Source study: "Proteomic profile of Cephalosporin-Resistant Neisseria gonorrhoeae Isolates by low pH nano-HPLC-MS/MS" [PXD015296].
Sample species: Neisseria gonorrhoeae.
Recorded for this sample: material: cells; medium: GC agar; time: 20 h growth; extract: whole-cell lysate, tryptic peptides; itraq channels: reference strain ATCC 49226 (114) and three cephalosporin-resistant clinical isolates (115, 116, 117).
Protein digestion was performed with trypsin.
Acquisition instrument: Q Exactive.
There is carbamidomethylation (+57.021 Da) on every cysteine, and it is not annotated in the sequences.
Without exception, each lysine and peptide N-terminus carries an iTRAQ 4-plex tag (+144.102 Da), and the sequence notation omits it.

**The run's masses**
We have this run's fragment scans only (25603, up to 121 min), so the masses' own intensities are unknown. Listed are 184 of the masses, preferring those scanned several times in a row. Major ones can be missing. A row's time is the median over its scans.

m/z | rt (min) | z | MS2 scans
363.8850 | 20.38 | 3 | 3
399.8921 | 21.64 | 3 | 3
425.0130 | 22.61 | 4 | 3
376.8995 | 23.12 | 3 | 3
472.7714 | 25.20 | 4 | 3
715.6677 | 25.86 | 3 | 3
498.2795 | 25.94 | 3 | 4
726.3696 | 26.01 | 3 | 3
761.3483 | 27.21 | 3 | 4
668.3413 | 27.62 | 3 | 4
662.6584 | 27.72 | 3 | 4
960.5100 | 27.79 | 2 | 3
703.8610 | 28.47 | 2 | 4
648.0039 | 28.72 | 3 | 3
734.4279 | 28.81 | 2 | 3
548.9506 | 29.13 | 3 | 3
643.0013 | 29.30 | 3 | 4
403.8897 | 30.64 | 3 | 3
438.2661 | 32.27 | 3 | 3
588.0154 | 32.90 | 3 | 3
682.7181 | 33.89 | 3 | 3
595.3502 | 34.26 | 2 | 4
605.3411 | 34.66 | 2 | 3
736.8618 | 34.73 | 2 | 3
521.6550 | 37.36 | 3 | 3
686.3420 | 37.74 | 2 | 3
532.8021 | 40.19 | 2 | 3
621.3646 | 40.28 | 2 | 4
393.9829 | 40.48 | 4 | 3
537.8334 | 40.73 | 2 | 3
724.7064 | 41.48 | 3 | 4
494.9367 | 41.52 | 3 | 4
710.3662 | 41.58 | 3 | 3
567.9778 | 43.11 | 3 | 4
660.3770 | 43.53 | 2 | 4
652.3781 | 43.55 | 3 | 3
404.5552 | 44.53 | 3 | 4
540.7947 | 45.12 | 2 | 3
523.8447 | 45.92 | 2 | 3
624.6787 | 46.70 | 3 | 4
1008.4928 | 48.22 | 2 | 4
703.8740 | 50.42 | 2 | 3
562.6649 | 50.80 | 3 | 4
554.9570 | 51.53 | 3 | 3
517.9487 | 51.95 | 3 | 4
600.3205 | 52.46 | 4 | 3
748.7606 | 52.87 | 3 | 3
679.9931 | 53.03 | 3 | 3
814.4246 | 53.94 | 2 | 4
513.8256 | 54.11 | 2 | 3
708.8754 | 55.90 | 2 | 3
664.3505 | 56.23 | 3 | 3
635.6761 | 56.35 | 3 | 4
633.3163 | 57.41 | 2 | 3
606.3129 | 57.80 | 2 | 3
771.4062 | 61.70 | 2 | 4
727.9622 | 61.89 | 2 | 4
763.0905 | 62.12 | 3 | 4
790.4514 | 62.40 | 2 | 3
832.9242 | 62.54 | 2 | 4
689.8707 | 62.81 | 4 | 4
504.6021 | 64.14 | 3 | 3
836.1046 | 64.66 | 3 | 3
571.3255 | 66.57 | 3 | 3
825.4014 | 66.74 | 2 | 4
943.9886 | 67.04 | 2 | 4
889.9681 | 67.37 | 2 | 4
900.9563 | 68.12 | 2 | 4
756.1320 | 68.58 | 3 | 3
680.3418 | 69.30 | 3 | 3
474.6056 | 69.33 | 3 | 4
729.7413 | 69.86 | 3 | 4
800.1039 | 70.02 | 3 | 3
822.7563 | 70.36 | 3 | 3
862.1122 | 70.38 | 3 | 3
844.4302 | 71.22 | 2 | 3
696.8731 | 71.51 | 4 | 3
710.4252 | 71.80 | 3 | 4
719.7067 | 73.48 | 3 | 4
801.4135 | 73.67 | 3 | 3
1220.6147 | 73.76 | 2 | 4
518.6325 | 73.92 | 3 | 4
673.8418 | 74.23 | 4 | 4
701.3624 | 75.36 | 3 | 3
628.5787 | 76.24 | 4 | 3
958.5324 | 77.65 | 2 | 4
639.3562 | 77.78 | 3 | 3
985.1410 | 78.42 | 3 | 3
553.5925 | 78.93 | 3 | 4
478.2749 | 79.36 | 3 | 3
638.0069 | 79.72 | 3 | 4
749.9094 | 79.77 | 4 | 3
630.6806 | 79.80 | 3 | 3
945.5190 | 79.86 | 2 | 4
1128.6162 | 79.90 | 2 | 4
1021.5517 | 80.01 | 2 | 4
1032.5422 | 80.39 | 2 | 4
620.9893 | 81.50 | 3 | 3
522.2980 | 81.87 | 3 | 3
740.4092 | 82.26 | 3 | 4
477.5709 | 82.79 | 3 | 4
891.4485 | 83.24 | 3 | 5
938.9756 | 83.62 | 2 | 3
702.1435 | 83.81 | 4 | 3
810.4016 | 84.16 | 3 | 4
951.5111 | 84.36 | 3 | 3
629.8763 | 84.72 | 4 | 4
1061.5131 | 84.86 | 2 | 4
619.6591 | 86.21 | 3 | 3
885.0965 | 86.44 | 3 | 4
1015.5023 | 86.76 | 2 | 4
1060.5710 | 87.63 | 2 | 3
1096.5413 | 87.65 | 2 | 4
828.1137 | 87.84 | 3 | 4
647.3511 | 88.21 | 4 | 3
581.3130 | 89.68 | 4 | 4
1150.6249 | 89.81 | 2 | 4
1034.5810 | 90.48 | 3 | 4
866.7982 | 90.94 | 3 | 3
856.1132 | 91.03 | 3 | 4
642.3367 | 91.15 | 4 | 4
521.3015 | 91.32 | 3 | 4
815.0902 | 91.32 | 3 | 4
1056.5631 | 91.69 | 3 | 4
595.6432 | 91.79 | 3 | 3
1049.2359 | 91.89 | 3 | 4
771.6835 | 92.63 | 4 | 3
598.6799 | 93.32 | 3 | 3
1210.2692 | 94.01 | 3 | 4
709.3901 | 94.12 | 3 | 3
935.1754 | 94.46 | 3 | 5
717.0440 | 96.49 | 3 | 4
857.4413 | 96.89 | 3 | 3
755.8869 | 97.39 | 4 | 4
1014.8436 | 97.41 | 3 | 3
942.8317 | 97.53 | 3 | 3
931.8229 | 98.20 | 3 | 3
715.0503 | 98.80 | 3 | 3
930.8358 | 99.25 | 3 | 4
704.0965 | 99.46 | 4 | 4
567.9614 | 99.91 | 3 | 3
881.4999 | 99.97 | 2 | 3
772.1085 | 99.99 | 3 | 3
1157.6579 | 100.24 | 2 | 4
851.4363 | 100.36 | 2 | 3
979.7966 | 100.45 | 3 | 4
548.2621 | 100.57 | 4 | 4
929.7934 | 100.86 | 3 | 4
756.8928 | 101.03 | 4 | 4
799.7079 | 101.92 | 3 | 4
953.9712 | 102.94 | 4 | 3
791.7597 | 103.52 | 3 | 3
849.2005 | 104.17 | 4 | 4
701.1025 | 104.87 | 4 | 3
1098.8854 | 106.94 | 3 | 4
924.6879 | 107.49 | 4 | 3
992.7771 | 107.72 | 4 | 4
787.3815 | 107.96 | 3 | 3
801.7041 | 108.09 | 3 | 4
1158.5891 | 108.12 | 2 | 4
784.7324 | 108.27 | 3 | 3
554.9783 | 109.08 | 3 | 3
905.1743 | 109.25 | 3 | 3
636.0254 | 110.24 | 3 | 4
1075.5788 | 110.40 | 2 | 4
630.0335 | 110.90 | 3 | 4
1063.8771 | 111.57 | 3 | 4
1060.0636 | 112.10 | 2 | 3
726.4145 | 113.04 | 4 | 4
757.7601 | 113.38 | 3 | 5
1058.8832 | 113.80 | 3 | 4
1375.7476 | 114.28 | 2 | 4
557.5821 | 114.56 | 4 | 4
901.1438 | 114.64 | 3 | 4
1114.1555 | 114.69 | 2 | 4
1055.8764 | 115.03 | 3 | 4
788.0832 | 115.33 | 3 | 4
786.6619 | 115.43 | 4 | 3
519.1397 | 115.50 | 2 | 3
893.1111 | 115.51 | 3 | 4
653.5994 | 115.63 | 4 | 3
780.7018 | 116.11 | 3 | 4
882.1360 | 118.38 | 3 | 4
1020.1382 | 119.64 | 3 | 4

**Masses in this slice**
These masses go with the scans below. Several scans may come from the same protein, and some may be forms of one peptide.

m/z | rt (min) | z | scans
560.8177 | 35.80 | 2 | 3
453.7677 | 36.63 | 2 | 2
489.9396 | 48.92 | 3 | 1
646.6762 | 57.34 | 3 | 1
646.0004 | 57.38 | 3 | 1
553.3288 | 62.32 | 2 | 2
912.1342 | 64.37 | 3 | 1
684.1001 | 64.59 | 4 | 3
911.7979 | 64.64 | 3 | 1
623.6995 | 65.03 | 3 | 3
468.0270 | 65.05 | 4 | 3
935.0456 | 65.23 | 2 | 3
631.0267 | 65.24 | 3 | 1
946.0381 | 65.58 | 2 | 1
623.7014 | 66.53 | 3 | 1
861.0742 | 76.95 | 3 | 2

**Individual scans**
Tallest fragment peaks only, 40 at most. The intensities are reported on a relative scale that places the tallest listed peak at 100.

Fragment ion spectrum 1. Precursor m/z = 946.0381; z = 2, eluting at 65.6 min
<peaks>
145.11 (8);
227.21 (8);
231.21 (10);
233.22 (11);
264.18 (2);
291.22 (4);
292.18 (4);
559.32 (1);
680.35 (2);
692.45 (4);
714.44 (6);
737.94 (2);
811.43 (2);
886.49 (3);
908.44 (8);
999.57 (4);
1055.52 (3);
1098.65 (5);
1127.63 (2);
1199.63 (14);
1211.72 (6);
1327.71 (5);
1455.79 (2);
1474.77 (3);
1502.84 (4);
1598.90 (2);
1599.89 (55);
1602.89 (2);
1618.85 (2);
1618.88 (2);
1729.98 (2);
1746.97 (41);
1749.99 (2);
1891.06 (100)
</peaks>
Peak labels:
* 145.11 = cleaved tag
* 264.18 = a1
* 291.22 = y1
* 292.18 = b1
* 680.35 = b4
* 692.45 = y3
* 886.49 = y5
* 999.57 = y6
* 1098.65 = y7
* 1199.63 = b9
* 1211.72 = y8
* 1502.84 = y10
* 1599.89 = y11
* 1891.06 = parent
Sequence: FPYQIVIGDKEK with a sodium ion in place of a proton (+21.982 Da) (unlocalised), 90%
From: Threonine--tRNA ligase (thrS, Q5F9U4)

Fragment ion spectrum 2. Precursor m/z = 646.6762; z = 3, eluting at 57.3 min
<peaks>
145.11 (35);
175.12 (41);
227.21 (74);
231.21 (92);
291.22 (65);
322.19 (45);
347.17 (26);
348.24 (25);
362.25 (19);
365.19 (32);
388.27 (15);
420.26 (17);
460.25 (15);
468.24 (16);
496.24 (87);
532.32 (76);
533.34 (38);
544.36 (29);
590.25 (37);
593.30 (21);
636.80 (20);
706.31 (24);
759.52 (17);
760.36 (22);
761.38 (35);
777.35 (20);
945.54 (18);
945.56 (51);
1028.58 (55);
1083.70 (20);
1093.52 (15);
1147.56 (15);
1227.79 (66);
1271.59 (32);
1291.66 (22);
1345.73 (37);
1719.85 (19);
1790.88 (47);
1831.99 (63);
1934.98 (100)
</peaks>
Peak labels:
* 145.11 = cleaved tag
* 175.12 = y1
* 590.25 = b5
* 945.56 = y7
* 1345.73 = y10
* 1719.85 = y14
* 1934.98 = parent
Sequence: AGSDDVWDKAEQGLR via the M+3 peak, 35%
From: Threonine--tRNA ligase (thrS, Q5F9U4), if the peptide is right

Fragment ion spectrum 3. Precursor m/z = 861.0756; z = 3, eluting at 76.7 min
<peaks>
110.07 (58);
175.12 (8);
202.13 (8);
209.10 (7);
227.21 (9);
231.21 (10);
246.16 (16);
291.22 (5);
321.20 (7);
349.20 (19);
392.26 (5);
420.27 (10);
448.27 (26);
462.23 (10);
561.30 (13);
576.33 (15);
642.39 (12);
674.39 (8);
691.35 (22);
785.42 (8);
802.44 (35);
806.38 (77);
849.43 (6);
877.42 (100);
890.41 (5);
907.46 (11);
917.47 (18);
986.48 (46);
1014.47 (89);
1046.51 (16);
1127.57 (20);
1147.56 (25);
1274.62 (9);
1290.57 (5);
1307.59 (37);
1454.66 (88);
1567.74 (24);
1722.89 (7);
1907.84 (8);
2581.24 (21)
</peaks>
Peak labels:
* 110.07 = imm H
* 175.12 = y1
* 202.13 = b1
* 209.10 = internal AH
* 246.16 = y2
* 321.20 = a2
* 349.20 = b2
* 420.27 = a3
* 448.27 = b3
* 462.23 = y4
* 561.30 = y5
* 576.33 = b4
* 674.39 = y6
* 691.35 = b5
* 785.42 = y7-NH3
* 802.44 = y7
* 806.38 = b6
* 849.43 = a7
* 877.42 = b7
* 917.47 = y8
* 986.48 = a8
* 1014.47 = b8
* 1046.51 = y9
* 1127.57 = b9
* 1147.56 = y10
* 1274.62 = b10
* 1290.57 = y11-NH3
* 1307.59 = y11
* 1454.66 = y12
* 1567.74 = y13
* 1907.84 = b15
Sequence: GFVQDDAHIFCTEDQIVSEAR, 99%
From: Threonine--tRNA ligase (thrS, Q5F9U4)

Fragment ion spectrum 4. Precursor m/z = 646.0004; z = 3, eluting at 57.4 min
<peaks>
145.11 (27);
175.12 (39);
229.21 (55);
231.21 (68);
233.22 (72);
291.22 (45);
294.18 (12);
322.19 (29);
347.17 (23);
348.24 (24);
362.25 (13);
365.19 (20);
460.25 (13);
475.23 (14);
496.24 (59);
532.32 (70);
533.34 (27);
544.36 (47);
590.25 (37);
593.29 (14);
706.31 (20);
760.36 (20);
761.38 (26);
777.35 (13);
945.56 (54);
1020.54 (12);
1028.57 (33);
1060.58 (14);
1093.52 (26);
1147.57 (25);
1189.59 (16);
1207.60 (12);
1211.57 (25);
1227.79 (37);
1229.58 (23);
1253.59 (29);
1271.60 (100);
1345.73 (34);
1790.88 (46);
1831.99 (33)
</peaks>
Peak labels:
* 145.11 = cleaved tag
* 175.12 = y1
* 475.23 = b4
* 590.25 = b5
* 945.56 = y7
* 1345.73 = y10
Sequence: AGSDDVWDKAEQGLR via the M+1 peak, 85%
From: Threonine--tRNA ligase (thrS, Q5F9U4)

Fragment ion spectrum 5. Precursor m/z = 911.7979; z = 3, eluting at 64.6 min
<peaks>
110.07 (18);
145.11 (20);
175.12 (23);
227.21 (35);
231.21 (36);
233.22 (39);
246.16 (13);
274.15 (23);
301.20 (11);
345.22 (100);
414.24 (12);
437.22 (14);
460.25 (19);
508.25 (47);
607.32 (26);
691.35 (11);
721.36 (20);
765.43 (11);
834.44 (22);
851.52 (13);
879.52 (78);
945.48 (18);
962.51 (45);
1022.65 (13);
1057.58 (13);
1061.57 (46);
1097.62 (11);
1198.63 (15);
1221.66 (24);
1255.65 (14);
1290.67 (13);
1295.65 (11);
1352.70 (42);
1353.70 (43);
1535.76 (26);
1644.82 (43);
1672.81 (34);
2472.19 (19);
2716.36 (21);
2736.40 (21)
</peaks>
Peak labels:
* 110.07 = imm H
* 145.11 = cleaved tag
* 175.12 = y1
* 246.16 = a1
* 274.15 = b1
* 345.22 = y3
* 437.22 = b2
* 460.25 = y4
* 508.25 = b3
* 607.32 = b4
* 691.35 = b9^2
* 721.36 = y6
* 834.44 = y7
* 851.52 = a5
* 879.52 = b5
* 945.48 = y8-NH3
* 962.51 = y8
* 1061.57 = y9
* 1198.63 = y10
* 1221.66 = b8
* 1255.65 = y11
* 1352.70 = y12
* 1353.70 = y12 iso1
* 1535.76 = b11
* 1644.82 = a12
* 1672.81 = b12
Sequence: EYAVKPMNCPGHVQIFNN[Deamidated]GLR, 99%
From: Threonine--tRNA ligase (thrS, Q5F9U4)

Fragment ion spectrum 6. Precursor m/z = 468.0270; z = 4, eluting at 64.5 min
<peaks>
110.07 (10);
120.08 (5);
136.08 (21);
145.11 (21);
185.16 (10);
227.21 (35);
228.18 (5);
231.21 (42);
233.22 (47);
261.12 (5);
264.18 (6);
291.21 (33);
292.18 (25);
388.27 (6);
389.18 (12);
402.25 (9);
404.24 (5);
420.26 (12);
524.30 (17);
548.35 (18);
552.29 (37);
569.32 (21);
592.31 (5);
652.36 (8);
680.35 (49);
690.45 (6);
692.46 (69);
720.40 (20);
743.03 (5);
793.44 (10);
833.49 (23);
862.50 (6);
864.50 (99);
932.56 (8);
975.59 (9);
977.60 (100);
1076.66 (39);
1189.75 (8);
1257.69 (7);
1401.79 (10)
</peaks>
Against scan 1, the neutral mass is about 21.98 Da lighter. Recurring here: scan 1's b1, b4, y1 and y3. Moved by the same mass: that scan's y5 to 864.50, y7 to 1076.66, y8 to 1189.75.
Peak labels:
* 120.08 = imm F
* 136.08 = imm Y
* 145.11 = cleaved tag
* 261.12 = internal PY
* 264.18 = a1
* 291.21 = y1
* 292.18 = b1
* 389.18 = internal PYQ
* 402.25 = y2-H2O
* 404.24 = y4^2
* 420.26 = y2
* 524.30 = a3
* 552.29 = b3
* 652.36 = a4
* 680.35 = b4
* 692.46 = y3
* 793.44 = b5
* 864.50 = y5
* 1076.66 = y7
* 1189.75 = y8
Sequence: FPYQIVIGDKEK, 99%
From: Threonine--tRNA ligase (thrS, Q5F9U4)

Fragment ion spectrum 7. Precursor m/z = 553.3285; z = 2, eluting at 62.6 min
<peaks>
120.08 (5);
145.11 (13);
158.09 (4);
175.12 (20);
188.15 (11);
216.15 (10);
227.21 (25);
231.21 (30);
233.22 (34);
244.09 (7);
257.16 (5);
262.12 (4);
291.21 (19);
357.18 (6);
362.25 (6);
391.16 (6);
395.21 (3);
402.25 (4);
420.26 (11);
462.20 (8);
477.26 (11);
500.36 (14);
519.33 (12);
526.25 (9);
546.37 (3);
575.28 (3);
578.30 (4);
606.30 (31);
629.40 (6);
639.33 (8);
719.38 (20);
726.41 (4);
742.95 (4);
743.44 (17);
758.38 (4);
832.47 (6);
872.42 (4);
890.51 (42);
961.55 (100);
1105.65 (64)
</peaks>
Peak labels:
* 120.08 = imm F
* 145.11 = cleaved tag
* 158.09 = y1-NH3
* 175.12 = y1
* 188.15 = a1
* 216.15 = b1
* 257.16 = y2-NH3
* 357.18 = internal NEL
* 391.16 = internal FNE
* 477.26 = b3
* 500.36 = y4
* 578.30 = a4
* 606.30 = b4
* 629.40 = y5
* 719.38 = b5
* 726.41 = y6-NH3
* 743.44 = y6
* 832.47 = b6
* 890.51 = y7
* 1105.65 = parent
Sequence: AFNELLVR, 99%
From: Threonine--tRNA ligase (thrS, Q5F9U4)

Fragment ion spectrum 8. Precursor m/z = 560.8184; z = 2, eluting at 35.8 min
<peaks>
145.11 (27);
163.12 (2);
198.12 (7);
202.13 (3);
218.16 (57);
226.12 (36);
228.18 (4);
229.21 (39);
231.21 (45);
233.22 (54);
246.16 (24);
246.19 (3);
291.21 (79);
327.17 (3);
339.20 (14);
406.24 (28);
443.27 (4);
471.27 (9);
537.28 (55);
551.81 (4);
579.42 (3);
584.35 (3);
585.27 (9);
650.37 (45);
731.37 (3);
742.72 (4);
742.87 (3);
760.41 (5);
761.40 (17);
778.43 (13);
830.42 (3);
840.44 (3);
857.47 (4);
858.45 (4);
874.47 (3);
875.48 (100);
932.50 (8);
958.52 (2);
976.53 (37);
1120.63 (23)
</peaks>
Peak labels:
* 145.11 = cleaved tag
* 198.12 = internal PQ-CO
* 218.16 = a1
* 226.12 = internal PQ
* 246.16 = b1
* 291.21 = y1
* 339.20 = internal PQI
* 406.24 = y2
* 443.27 = a3
* 471.27 = b3
* 537.28 = y3
* 551.81 = parent-H2O^2
* 584.35 = b4
* 585.27 = internal PQIMD
* 650.37 = y4
* 760.41 = y5-H2O
* 761.40 = y5-NH3
* 778.43 = y5
* 830.42 = b6
* 857.47 = y6-H2O
* 858.45 = y6-NH3
* 875.48 = y6
* 1120.63 = parent
Sequence: TPQIMDK, 99%
From: Threonine--tRNA ligase (thrS, Q5F9U4)

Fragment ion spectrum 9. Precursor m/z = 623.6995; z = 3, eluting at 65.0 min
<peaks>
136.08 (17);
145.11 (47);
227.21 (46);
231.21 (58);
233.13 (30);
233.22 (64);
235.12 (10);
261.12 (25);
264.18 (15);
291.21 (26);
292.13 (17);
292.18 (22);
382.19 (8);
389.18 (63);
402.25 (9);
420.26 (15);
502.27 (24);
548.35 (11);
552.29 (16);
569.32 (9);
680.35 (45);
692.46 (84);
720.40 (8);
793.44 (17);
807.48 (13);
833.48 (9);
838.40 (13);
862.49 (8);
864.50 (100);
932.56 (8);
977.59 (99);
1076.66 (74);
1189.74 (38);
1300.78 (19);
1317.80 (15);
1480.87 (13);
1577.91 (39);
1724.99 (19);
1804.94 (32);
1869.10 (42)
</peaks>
The same neutral mass as scan 6, at another charge. Shared peaks include that scan's b4, b5, y1, y2, y3, y5, y7 and y8.
Peak labels:
* 136.08 = imm Y
* 145.11 = cleaved tag
* 233.13 = internal PY-CO
* 261.12 = internal PY
* 264.18 = a1
* 291.21 = y1
* 292.13 = internal YQ
* 292.18 = b1
* 389.18 = internal PYQ
* 402.25 = y2-H2O
* 420.26 = y2
* 502.27 = internal PYQI
* 552.29 = b3
* 680.35 = b4
* 692.46 = y3
* 793.44 = b5
* 807.48 = y4
* 864.50 = y5
* 977.59 = y6
* 1076.66 = y7
* 1189.74 = y8
* 1300.78 = y9-NH3
* 1317.80 = y9
* 1480.87 = y10
* 1577.91 = y11
Sequence: FPYQIVIGDKEK, 99%
From: Threonine--tRNA ligase (thrS, Q5F9U4)

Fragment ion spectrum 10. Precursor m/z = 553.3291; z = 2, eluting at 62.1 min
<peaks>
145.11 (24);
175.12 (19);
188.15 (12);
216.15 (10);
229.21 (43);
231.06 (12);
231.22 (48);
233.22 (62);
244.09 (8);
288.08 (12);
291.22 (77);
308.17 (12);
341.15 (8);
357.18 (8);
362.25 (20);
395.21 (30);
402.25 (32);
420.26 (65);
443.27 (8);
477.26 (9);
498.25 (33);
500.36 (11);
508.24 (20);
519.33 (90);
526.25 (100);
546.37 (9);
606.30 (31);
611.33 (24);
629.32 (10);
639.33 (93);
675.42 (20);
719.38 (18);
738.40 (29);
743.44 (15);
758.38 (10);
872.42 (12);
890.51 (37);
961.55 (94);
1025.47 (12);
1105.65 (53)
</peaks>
Same precursor as scan 7. Recurring here: that scan's b1, b3, b4, b5, y1, y4, y6 and y7.
Peak labels:
* 145.11 = cleaved tag
* 175.12 = y1
* 188.15 = a1
* 216.15 = b1
* 477.26 = b3
* 500.36 = y4
* 606.30 = b4
* 719.38 = b5
* 743.44 = y6
* 890.51 = y7
* 1105.65 = parent
Sequence: AFNELLVR, 90%
From: Threonine--tRNA ligase (thrS, Q5F9U4)
Probable co-eluting peptide: ANLGEENLEALAK/3 at m/z 553.98, with y1 291.22, y2 362.25, b3 443.27, y4 546.37, y5 675.42, b6 758.38, b7 872.42

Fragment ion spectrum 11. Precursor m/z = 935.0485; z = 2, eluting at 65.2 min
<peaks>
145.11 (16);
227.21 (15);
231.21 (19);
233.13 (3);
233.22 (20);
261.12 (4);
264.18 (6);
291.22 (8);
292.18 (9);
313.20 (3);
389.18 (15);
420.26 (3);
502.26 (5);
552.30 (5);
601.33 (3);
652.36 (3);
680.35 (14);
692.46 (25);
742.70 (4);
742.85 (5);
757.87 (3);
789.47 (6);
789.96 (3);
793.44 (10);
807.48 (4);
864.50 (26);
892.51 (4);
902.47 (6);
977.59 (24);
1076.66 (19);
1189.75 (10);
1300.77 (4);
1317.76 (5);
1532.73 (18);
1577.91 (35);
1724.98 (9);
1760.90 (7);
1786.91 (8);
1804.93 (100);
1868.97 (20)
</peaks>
The same neutral mass as scan 6, at another charge. Shared peaks include that scan's b4, b5, y1, y2, y3, y5, y7 and y8.
Peak labels:
* 145.11 = cleaved tag
* 233.13 = internal PY-CO
* 261.12 = internal PY
* 264.18 = a1
* 291.22 = y1
* 292.18 = b1
* 389.18 = internal PYQ
* 420.26 = y2
* 502.26 = internal PYQI
* 552.30 = b3
* 601.33 = internal PYQIV
* 652.36 = a4
* 680.35 = b4
* 692.46 = y3
* 789.47 = y4-H2O
* 793.44 = b5
* 807.48 = y4
* 864.50 = y5
* 892.51 = b6
* 977.59 = y6
* 1076.66 = y7
* 1189.75 = y8
* 1300.77 = y9-NH3
* 1577.91 = y11
Sequence: FPYQIVIGDKEK, 99%
From: Threonine--tRNA ligase (thrS, Q5F9U4)

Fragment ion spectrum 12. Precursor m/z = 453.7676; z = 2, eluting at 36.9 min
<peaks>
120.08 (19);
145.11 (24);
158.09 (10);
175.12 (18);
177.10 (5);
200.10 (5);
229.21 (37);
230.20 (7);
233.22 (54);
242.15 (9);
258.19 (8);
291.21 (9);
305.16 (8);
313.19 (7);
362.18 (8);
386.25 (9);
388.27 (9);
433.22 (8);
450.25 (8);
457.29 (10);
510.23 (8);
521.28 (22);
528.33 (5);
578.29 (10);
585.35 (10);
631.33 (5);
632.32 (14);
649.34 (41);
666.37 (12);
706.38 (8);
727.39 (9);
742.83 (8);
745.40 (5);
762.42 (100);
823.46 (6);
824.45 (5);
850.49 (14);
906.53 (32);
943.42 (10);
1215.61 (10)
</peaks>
Peak labels:
* 120.08 = imm F
* 145.11 = cleaved tag
* 158.09 = y1-NH3
* 175.12 = y1
* 200.10 = internal AAG
* 230.20 = a1
* 258.19 = b1
* 305.16 = y2-NH3
* 362.18 = y3-NH3
* 386.25 = b2
* 433.22 = y4-NH3
* 450.25 = y4
* 457.29 = b3
* 521.28 = y5
* 528.33 = b4
* 585.35 = b5
* 632.32 = y6-NH3
* 649.34 = y6
* 906.53 = parent
Sequence: LQAAGFR, 99%
From: Threonine--tRNA ligase (thrS, Q5F9U4)

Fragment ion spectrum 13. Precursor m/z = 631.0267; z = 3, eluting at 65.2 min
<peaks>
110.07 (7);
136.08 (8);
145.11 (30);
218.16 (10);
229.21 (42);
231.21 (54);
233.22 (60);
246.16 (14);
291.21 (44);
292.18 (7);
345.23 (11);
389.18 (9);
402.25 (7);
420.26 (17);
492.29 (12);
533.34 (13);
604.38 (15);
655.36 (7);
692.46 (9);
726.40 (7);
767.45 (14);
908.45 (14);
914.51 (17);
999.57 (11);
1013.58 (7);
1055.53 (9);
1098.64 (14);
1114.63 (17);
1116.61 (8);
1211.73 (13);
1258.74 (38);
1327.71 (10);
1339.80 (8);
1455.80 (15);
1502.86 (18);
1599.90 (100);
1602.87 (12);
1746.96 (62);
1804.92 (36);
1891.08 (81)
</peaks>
Same neutral mass as scan 1, at another charge and at about the same time. Shared peaks include that scan's b1, y1, y3, y6, y7, y8, y10 and y11.
Peak labels:
* 136.08 = imm Y
* 145.11 = cleaved tag
* 291.21 = y1
* 292.18 = b1
* 389.18 = internal PYQ
* 402.25 = y2-H2O
* 420.26 = y2
* 692.46 = y3
* 999.57 = y6
* 1098.64 = y7
* 1211.73 = y8
* 1339.80 = y9
* 1502.86 = y10
* 1599.90 = y11
* 1891.08 = parent
Sequence: FPYQIVIGDKEK, carrying a sodium ion in place of a proton (+21.982 Da) at an undetermined site, 90%
From: Threonine--tRNA ligase (thrS, Q5F9U4)

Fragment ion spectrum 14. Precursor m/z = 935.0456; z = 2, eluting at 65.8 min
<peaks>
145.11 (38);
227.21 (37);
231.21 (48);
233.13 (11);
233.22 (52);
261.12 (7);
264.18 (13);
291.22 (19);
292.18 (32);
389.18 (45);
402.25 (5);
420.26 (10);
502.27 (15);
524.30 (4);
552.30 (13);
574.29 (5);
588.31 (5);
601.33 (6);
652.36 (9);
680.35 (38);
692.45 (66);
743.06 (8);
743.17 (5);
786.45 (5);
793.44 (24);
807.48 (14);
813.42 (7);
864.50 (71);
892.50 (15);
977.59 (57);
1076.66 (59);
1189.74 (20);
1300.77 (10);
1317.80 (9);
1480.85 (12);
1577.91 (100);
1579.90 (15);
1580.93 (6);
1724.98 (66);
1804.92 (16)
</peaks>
Same neutral mass as scan 9, in a different charge state. Shared peaks include that scan's y4, y5, y6, y7, y8, y9, y10 and y11.
Peak labels:
* 145.11 = cleaved tag
* 233.13 = internal PY-CO
* 261.12 = internal PY
* 264.18 = a1
* 291.22 = y1
* 292.18 = b1
* 389.18 = internal PYQ
* 402.25 = y2-H2O
* 420.26 = y2
* 502.27 = internal PYQI
* 524.30 = a3
* 552.30 = b3
* 574.29 = internal GDKE
* 601.33 = internal PYQIV
* 652.36 = a4
* 680.35 = b4
* 692.45 = y3
* 793.44 = b5
* 807.48 = y4
* 864.50 = y5
* 892.50 = b6
* 977.59 = y6
* 1076.66 = y7
* 1189.74 = y8
* 1300.77 = y9-NH3
* 1317.80 = y9
* 1480.85 = y10
* 1577.91 = y11
Sequence: FPYQIVIGDKEK, 99%
From: Threonine--tRNA ligase (thrS, Q5F9U4)

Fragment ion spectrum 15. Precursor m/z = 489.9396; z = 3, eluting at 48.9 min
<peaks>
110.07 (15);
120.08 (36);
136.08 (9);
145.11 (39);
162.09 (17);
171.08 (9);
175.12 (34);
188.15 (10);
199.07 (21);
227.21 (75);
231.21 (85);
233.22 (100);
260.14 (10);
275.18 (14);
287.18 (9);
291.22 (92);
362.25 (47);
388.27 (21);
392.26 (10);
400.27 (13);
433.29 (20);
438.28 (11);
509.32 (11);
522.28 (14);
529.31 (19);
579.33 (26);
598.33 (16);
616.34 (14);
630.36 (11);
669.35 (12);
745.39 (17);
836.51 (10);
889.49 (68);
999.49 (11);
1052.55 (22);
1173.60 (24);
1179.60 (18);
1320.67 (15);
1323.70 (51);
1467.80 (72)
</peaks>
Peak labels:
* 136.08 = imm Y
* 145.11 = cleaved tag
* 175.12 = y1
* 260.14 = b1
* 579.33 = y4
* 889.49 = b5
* 1052.55 = b6
* 1467.80 = parent
Sequence: DELKDYIQR, 90%
From: Threonine--tRNA ligase (thrS, Q5F9U4)
Probable co-eluting peptide: AALESFDSAAAK/3 at m/z 490.27, with b2 287.18, y1 291.22, y2 362.25, b3 400.27, y3 433.29, b4 529.31, b5 616.34

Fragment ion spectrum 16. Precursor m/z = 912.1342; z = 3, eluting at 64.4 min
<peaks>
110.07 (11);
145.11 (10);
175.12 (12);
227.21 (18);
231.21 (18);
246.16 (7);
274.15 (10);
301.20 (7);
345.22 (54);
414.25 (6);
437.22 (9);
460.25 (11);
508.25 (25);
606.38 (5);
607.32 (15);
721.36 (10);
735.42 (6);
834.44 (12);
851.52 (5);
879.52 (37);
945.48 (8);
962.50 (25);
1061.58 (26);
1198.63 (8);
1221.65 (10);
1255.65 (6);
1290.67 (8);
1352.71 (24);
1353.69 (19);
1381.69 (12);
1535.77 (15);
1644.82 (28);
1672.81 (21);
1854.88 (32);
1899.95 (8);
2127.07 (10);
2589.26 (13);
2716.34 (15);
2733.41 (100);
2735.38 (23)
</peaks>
Peak labels:
* 110.07 = imm H
* 145.11 = cleaved tag
* 175.12 = y1
* 246.16 = a1
* 274.15 = b1
* 345.22 = y3
* 437.22 = b2
* 460.25 = y4
* 508.25 = b3
* 606.38 = internal YAVK
* 607.32 = b4
* 721.36 = y6
* 834.44 = y7
* 851.52 = a5
* 879.52 = b5
* 945.48 = y8-NH3
* 962.50 = y8
* 1061.58 = y9
* 1198.63 = y10
* 1221.65 = b8
* 1255.65 = y11
* 1352.71 = y12
* 1353.69 = a9
* 1381.69 = b9
* 1535.77 = b11
* 1644.82 = a12
* 1672.81 = b12
* 1854.88 = y16
* 1899.95 = b14
* 2127.07 = y17
Sequence: EYAVKPMNCPGHVQIFNN[Deamidated]GLR via the M+1 peak, 90%
From: Threonine--tRNA ligase (thrS, Q5F9U4)

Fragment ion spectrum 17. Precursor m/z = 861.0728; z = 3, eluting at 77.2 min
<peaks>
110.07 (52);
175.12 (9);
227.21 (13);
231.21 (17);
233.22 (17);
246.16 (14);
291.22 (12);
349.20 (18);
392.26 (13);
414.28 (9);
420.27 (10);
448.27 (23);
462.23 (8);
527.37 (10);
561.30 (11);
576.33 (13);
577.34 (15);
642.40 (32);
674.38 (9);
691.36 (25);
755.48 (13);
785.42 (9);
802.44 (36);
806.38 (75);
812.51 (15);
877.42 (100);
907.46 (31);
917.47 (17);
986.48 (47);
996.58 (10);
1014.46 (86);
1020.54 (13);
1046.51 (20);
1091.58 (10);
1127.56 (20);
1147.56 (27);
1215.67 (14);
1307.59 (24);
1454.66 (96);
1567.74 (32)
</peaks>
Same precursor as scan 3. The peaks in common include that scan's y6, y7, y8, y9, y10, y11, y12 and y13.
Peak labels:
* 110.07 = imm H
* 175.12 = y1
* 246.16 = y2
* 349.20 = b2
* 420.27 = a3
* 448.27 = b3
* 462.23 = y4
* 561.30 = y5
* 576.33 = b4
* 674.38 = y6
* 691.36 = b5
* 785.42 = y7-NH3
* 802.44 = y7
* 806.38 = b6
* 877.42 = b7
* 917.47 = y8
* 1046.51 = y9
* 1127.56 = b9
* 1147.56 = y10
* 1307.59 = y11
* 1454.66 = y12
* 1567.74 = y13
Sequence: GFVQDDAHIFCTEDQIVSEAR, 99%
From: Threonine--tRNA ligase (thrS, Q5F9U4)
Probable co-eluting peptide: VIGIDLGTTNSCLAISENGQTK/3 at m/z 860.46, with y1 291.22, y2 392.26, b3 414.28, b4 527.37, y4 577.34, b5 642.40, b6 755.48, b7 812.51, y7 907.46, y8 1020.54, y9 1091.58, b11 1215.67

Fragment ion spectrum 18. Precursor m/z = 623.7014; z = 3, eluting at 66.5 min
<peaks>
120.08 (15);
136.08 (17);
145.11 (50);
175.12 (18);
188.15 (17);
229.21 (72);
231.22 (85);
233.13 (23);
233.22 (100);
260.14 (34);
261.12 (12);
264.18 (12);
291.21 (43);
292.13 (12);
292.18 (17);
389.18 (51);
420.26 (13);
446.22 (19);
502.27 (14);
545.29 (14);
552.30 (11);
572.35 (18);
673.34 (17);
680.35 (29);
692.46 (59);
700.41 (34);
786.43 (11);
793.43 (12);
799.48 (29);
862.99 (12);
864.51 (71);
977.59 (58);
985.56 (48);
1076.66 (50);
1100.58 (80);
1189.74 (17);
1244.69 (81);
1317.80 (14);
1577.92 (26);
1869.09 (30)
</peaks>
The same neutral mass as scan 11, in a different charge state. Recurring here: scan 11's y1, y2, y3, y5, y6, y7, y8 and y11.
Peak labels:
* 120.08 = imm F
* 136.08 = imm Y
* 145.11 = cleaved tag
* 264.18 = a1
* 291.21 = y1
* 292.18 = b1
* 389.18 = internal PYQ
* 420.26 = y2
* 502.27 = internal PYQI
* 552.30 = b3
* 680.35 = b4
* 692.46 = y3
* 864.51 = y5
* 977.59 = y6
* 1076.66 = y7
* 1189.74 = y8
* 1317.80 = y9
* 1577.92 = y11
* 1869.09 = parent
Sequence: FPYQIVIGDKEK, 99%
From: Threonine--tRNA ligase (thrS, Q5F9U4)
Probable co-eluting peptide: DWVQLAVNR/2 at m/z 622.85, with y1 175.12, b2 446.22, b3 545.29, y5 572.35, b4 673.34, y6 700.41, y7 799.48, y8 985.56

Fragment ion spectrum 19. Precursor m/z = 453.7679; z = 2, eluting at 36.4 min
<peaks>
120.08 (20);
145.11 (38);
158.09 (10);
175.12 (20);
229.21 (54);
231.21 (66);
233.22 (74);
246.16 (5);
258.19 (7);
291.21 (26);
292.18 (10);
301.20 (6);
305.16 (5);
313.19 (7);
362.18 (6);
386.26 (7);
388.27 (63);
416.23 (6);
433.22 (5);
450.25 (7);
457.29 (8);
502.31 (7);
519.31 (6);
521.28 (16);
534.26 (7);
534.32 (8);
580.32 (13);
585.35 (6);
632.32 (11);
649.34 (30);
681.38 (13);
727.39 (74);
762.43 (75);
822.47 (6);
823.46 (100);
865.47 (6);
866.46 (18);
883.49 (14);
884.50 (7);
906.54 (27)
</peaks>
The same precursor as scan 12. The peaks in common include scan 12's b1, b2, b3, b5, y1, y4, y5 and y6.
Peak labels:
* 120.08 = imm F
* 145.11 = cleaved tag
* 158.09 = y1-NH3
* 175.12 = y1
* 258.19 = b1
* 305.16 = y2-NH3
* 362.18 = y3-NH3
* 386.26 = b2
* 433.22 = y4-NH3
* 450.25 = y4
* 457.29 = b3
* 521.28 = y5
* 585.35 = b5
* 632.32 = y6-NH3
* 649.34 = y6
Sequence: LQAAGFR, 99%
From: Threonine--tRNA ligase (thrS, Q5F9U4)

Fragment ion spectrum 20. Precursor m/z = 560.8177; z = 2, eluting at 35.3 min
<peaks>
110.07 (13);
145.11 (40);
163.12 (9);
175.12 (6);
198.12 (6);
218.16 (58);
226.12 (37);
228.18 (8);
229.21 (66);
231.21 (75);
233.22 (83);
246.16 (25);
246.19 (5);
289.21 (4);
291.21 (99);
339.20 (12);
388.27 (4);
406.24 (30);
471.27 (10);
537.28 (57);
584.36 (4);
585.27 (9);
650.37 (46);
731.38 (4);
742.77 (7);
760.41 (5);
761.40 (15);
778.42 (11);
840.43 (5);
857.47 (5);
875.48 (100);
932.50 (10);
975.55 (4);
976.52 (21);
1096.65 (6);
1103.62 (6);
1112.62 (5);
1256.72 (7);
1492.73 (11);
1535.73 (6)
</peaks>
The same precursor as scan 8. The peaks in common include scan 8's b3, b4, y1, y2, y3, y4, y5 and y6.
Peak labels:
* 145.11 = cleaved tag
* 198.12 = internal PQ-CO
* 218.16 = a1
* 226.12 = internal PQ
* 246.16 = b1
* 291.21 = y1
* 339.20 = internal PQI
* 406.24 = y2
* 471.27 = b3
* 537.28 = y3
* 584.36 = b4
* 585.27 = internal PQIMD
* 650.37 = y4
* 760.41 = y5-H2O
* 761.40 = y5-NH3
* 778.42 = y5
* 857.47 = y6-H2O
* 875.48 = y6
Sequence: TPQIMDK, 99%
From: Threonine--tRNA ligase (thrS, Q5F9U4)

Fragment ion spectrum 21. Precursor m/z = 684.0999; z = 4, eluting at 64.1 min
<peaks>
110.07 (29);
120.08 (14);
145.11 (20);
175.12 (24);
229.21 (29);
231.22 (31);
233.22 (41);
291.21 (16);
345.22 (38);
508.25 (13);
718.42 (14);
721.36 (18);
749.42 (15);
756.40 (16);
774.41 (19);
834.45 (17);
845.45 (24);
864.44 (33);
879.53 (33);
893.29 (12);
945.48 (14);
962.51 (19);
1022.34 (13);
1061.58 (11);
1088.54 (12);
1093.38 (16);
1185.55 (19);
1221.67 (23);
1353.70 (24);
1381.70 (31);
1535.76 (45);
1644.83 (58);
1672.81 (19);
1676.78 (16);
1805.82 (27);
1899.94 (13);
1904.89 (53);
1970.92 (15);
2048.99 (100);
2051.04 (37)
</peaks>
Same neutral mass as scan 5, in a different charge state. Shared peaks include scan 5's b11, b12, y1, y3, y6, y7, y8 and y9.
Peak labels:
* 110.07 = imm H
* 120.08 = imm F
* 145.11 = cleaved tag
* 175.12 = y1
* 345.22 = y3
* 508.25 = b3
* 721.36 = y6
* 834.45 = y7
* 879.53 = b5
* 945.48 = y8-NH3
* 962.51 = y8
* 1061.58 = y9
* 1221.67 = b8
* 1353.70 = a9
* 1381.70 = b9
* 1535.76 = b11
* 1644.83 = a12
* 1672.81 = b12
* 1899.94 = b14
Sequence: EYAVKPMNCPGHVQIFNN[Deamidated]GLR, 98%
From: Threonine--tRNA ligase (thrS, Q5F9U4)

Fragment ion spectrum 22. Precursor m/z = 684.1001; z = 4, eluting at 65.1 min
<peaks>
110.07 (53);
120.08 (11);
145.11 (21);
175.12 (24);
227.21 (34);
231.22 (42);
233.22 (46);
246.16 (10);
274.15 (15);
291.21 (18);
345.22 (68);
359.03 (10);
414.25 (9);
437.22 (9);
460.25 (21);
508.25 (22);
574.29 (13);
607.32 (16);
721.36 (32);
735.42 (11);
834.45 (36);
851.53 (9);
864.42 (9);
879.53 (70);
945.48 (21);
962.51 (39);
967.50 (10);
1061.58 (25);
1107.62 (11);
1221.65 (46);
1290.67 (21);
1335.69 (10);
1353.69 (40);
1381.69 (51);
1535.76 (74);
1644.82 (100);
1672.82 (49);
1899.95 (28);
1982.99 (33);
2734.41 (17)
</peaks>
Same neutral mass as scan 5, in a different charge state and at about the same time. The peaks in common include scan 5's b12, y1, y3, y4, y6, y7, y8 and y9.
Peak labels:
* 110.07 = imm H
* 120.08 = imm F
* 145.11 = cleaved tag
* 175.12 = y1
* 246.16 = a1
* 274.15 = b1
* 345.22 = y3
* 437.22 = b2
* 460.25 = y4
* 508.25 = b3
* 574.29 = y5
* 607.32 = b4
* 721.36 = y6
* 834.45 = y7
* 945.48 = y8-NH3
* 962.51 = y8
* 1061.58 = y9
* 1107.62 = b7
* 1221.65 = b8
* 1335.69 = y12-NH3
* 1353.69 = a9
* 1381.69 = b9
* 1535.76 = b11
* 1644.82 = a12
* 1672.82 = b12
* 1899.95 = b14
Sequence: EYAVKPMNCPGHVQIFNN[Deamidated]GLR, 99%
From: Threonine--tRNA ligase (thrS, Q5F9U4)

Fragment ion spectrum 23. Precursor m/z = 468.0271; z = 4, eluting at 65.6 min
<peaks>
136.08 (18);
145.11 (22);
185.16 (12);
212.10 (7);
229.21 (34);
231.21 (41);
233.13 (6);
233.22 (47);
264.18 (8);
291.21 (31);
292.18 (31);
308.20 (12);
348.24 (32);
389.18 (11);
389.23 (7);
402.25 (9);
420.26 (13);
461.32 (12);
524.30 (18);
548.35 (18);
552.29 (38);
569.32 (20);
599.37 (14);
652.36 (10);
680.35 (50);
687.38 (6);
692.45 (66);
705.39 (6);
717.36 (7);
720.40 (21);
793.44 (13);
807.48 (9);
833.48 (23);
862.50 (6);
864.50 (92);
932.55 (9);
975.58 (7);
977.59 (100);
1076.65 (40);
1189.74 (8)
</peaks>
The same precursor as scan 6. The peaks in common include that scan's b4, b5, y1, y2, y3, y5, y7 and y8.
Peak labels:
* 136.08 = imm Y
* 145.11 = cleaved tag
* 264.18 = a1
* 291.21 = y1
* 292.18 = b1
* 389.18 = internal PYQ
* 389.23 = b2
* 402.25 = y2-H2O
* 420.26 = y2
* 524.30 = a3
* 552.29 = b3
* 652.36 = a4
* 680.35 = b4
* 692.45 = y3
* 793.44 = b5
* 807.48 = y4
* 864.50 = y5
* 977.59 = y6
* 1076.65 = y7
* 1189.74 = y8
Sequence: FPYQIVIGDKEK, 99%
From: Threonine--tRNA ligase (thrS, Q5F9U4)

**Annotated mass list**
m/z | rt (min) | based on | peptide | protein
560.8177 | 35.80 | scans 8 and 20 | TPQIMDK | thrS
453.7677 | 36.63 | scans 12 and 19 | LQAAGFR | thrS
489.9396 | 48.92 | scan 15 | DELKDYIQR | thrS
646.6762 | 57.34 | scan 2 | AGSDDVWDKAEQGLR via the M+3 peak (only a guess) | thrS, if the peptide is right
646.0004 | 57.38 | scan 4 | AGSDDVWDKAEQGLR via the M+1 peak | thrS
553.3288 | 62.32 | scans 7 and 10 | AFNELLVR | thrS
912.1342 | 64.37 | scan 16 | EYAVKPMNCPGHVQIFNN[Deamidated]GLR via the M+1 peak | thrS
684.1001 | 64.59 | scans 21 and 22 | EYAVKPMNCPGHVQIFNN[Deamidated]GLR | thrS
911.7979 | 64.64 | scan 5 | EYAVKPMNCPGHVQIFNN[Deamidated]GLR | thrS
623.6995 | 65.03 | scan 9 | FPYQIVIGDKEK | thrS
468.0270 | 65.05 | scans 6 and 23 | FPYQIVIGDKEK | thrS
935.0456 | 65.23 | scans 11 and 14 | FPYQIVIGDKEK | thrS
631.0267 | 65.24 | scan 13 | FPYQIVIGDKEK plus a sodium ion in place of a proton (+21.982 Da), site not determined | thrS
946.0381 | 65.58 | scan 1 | FPYQIVIGDKEK and a sodium ion in place of a proton (+21.982 Da), position not fixed by the fragments | thrS
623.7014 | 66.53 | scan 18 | FPYQIVIGDKEK | thrS
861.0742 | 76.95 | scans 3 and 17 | GFVQDDAHIFCTEDQIVSEAR | thrS

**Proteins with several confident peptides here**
- Scans 1, 3, 4, 5, 6, 7, 8, 9, 10, 11, 12, 13, 14, 15, 16, 17, 18, 19, 20, 21, 22 and 23: 8 peptides of Threonine--tRNA ligase (thrS, Q5F9U4). These scans cover residues 226-234, 294-300, 325-345, 377-405, 427-441, 561-567 and 589-600 of its 637 residues. Scan 2 may belong here too.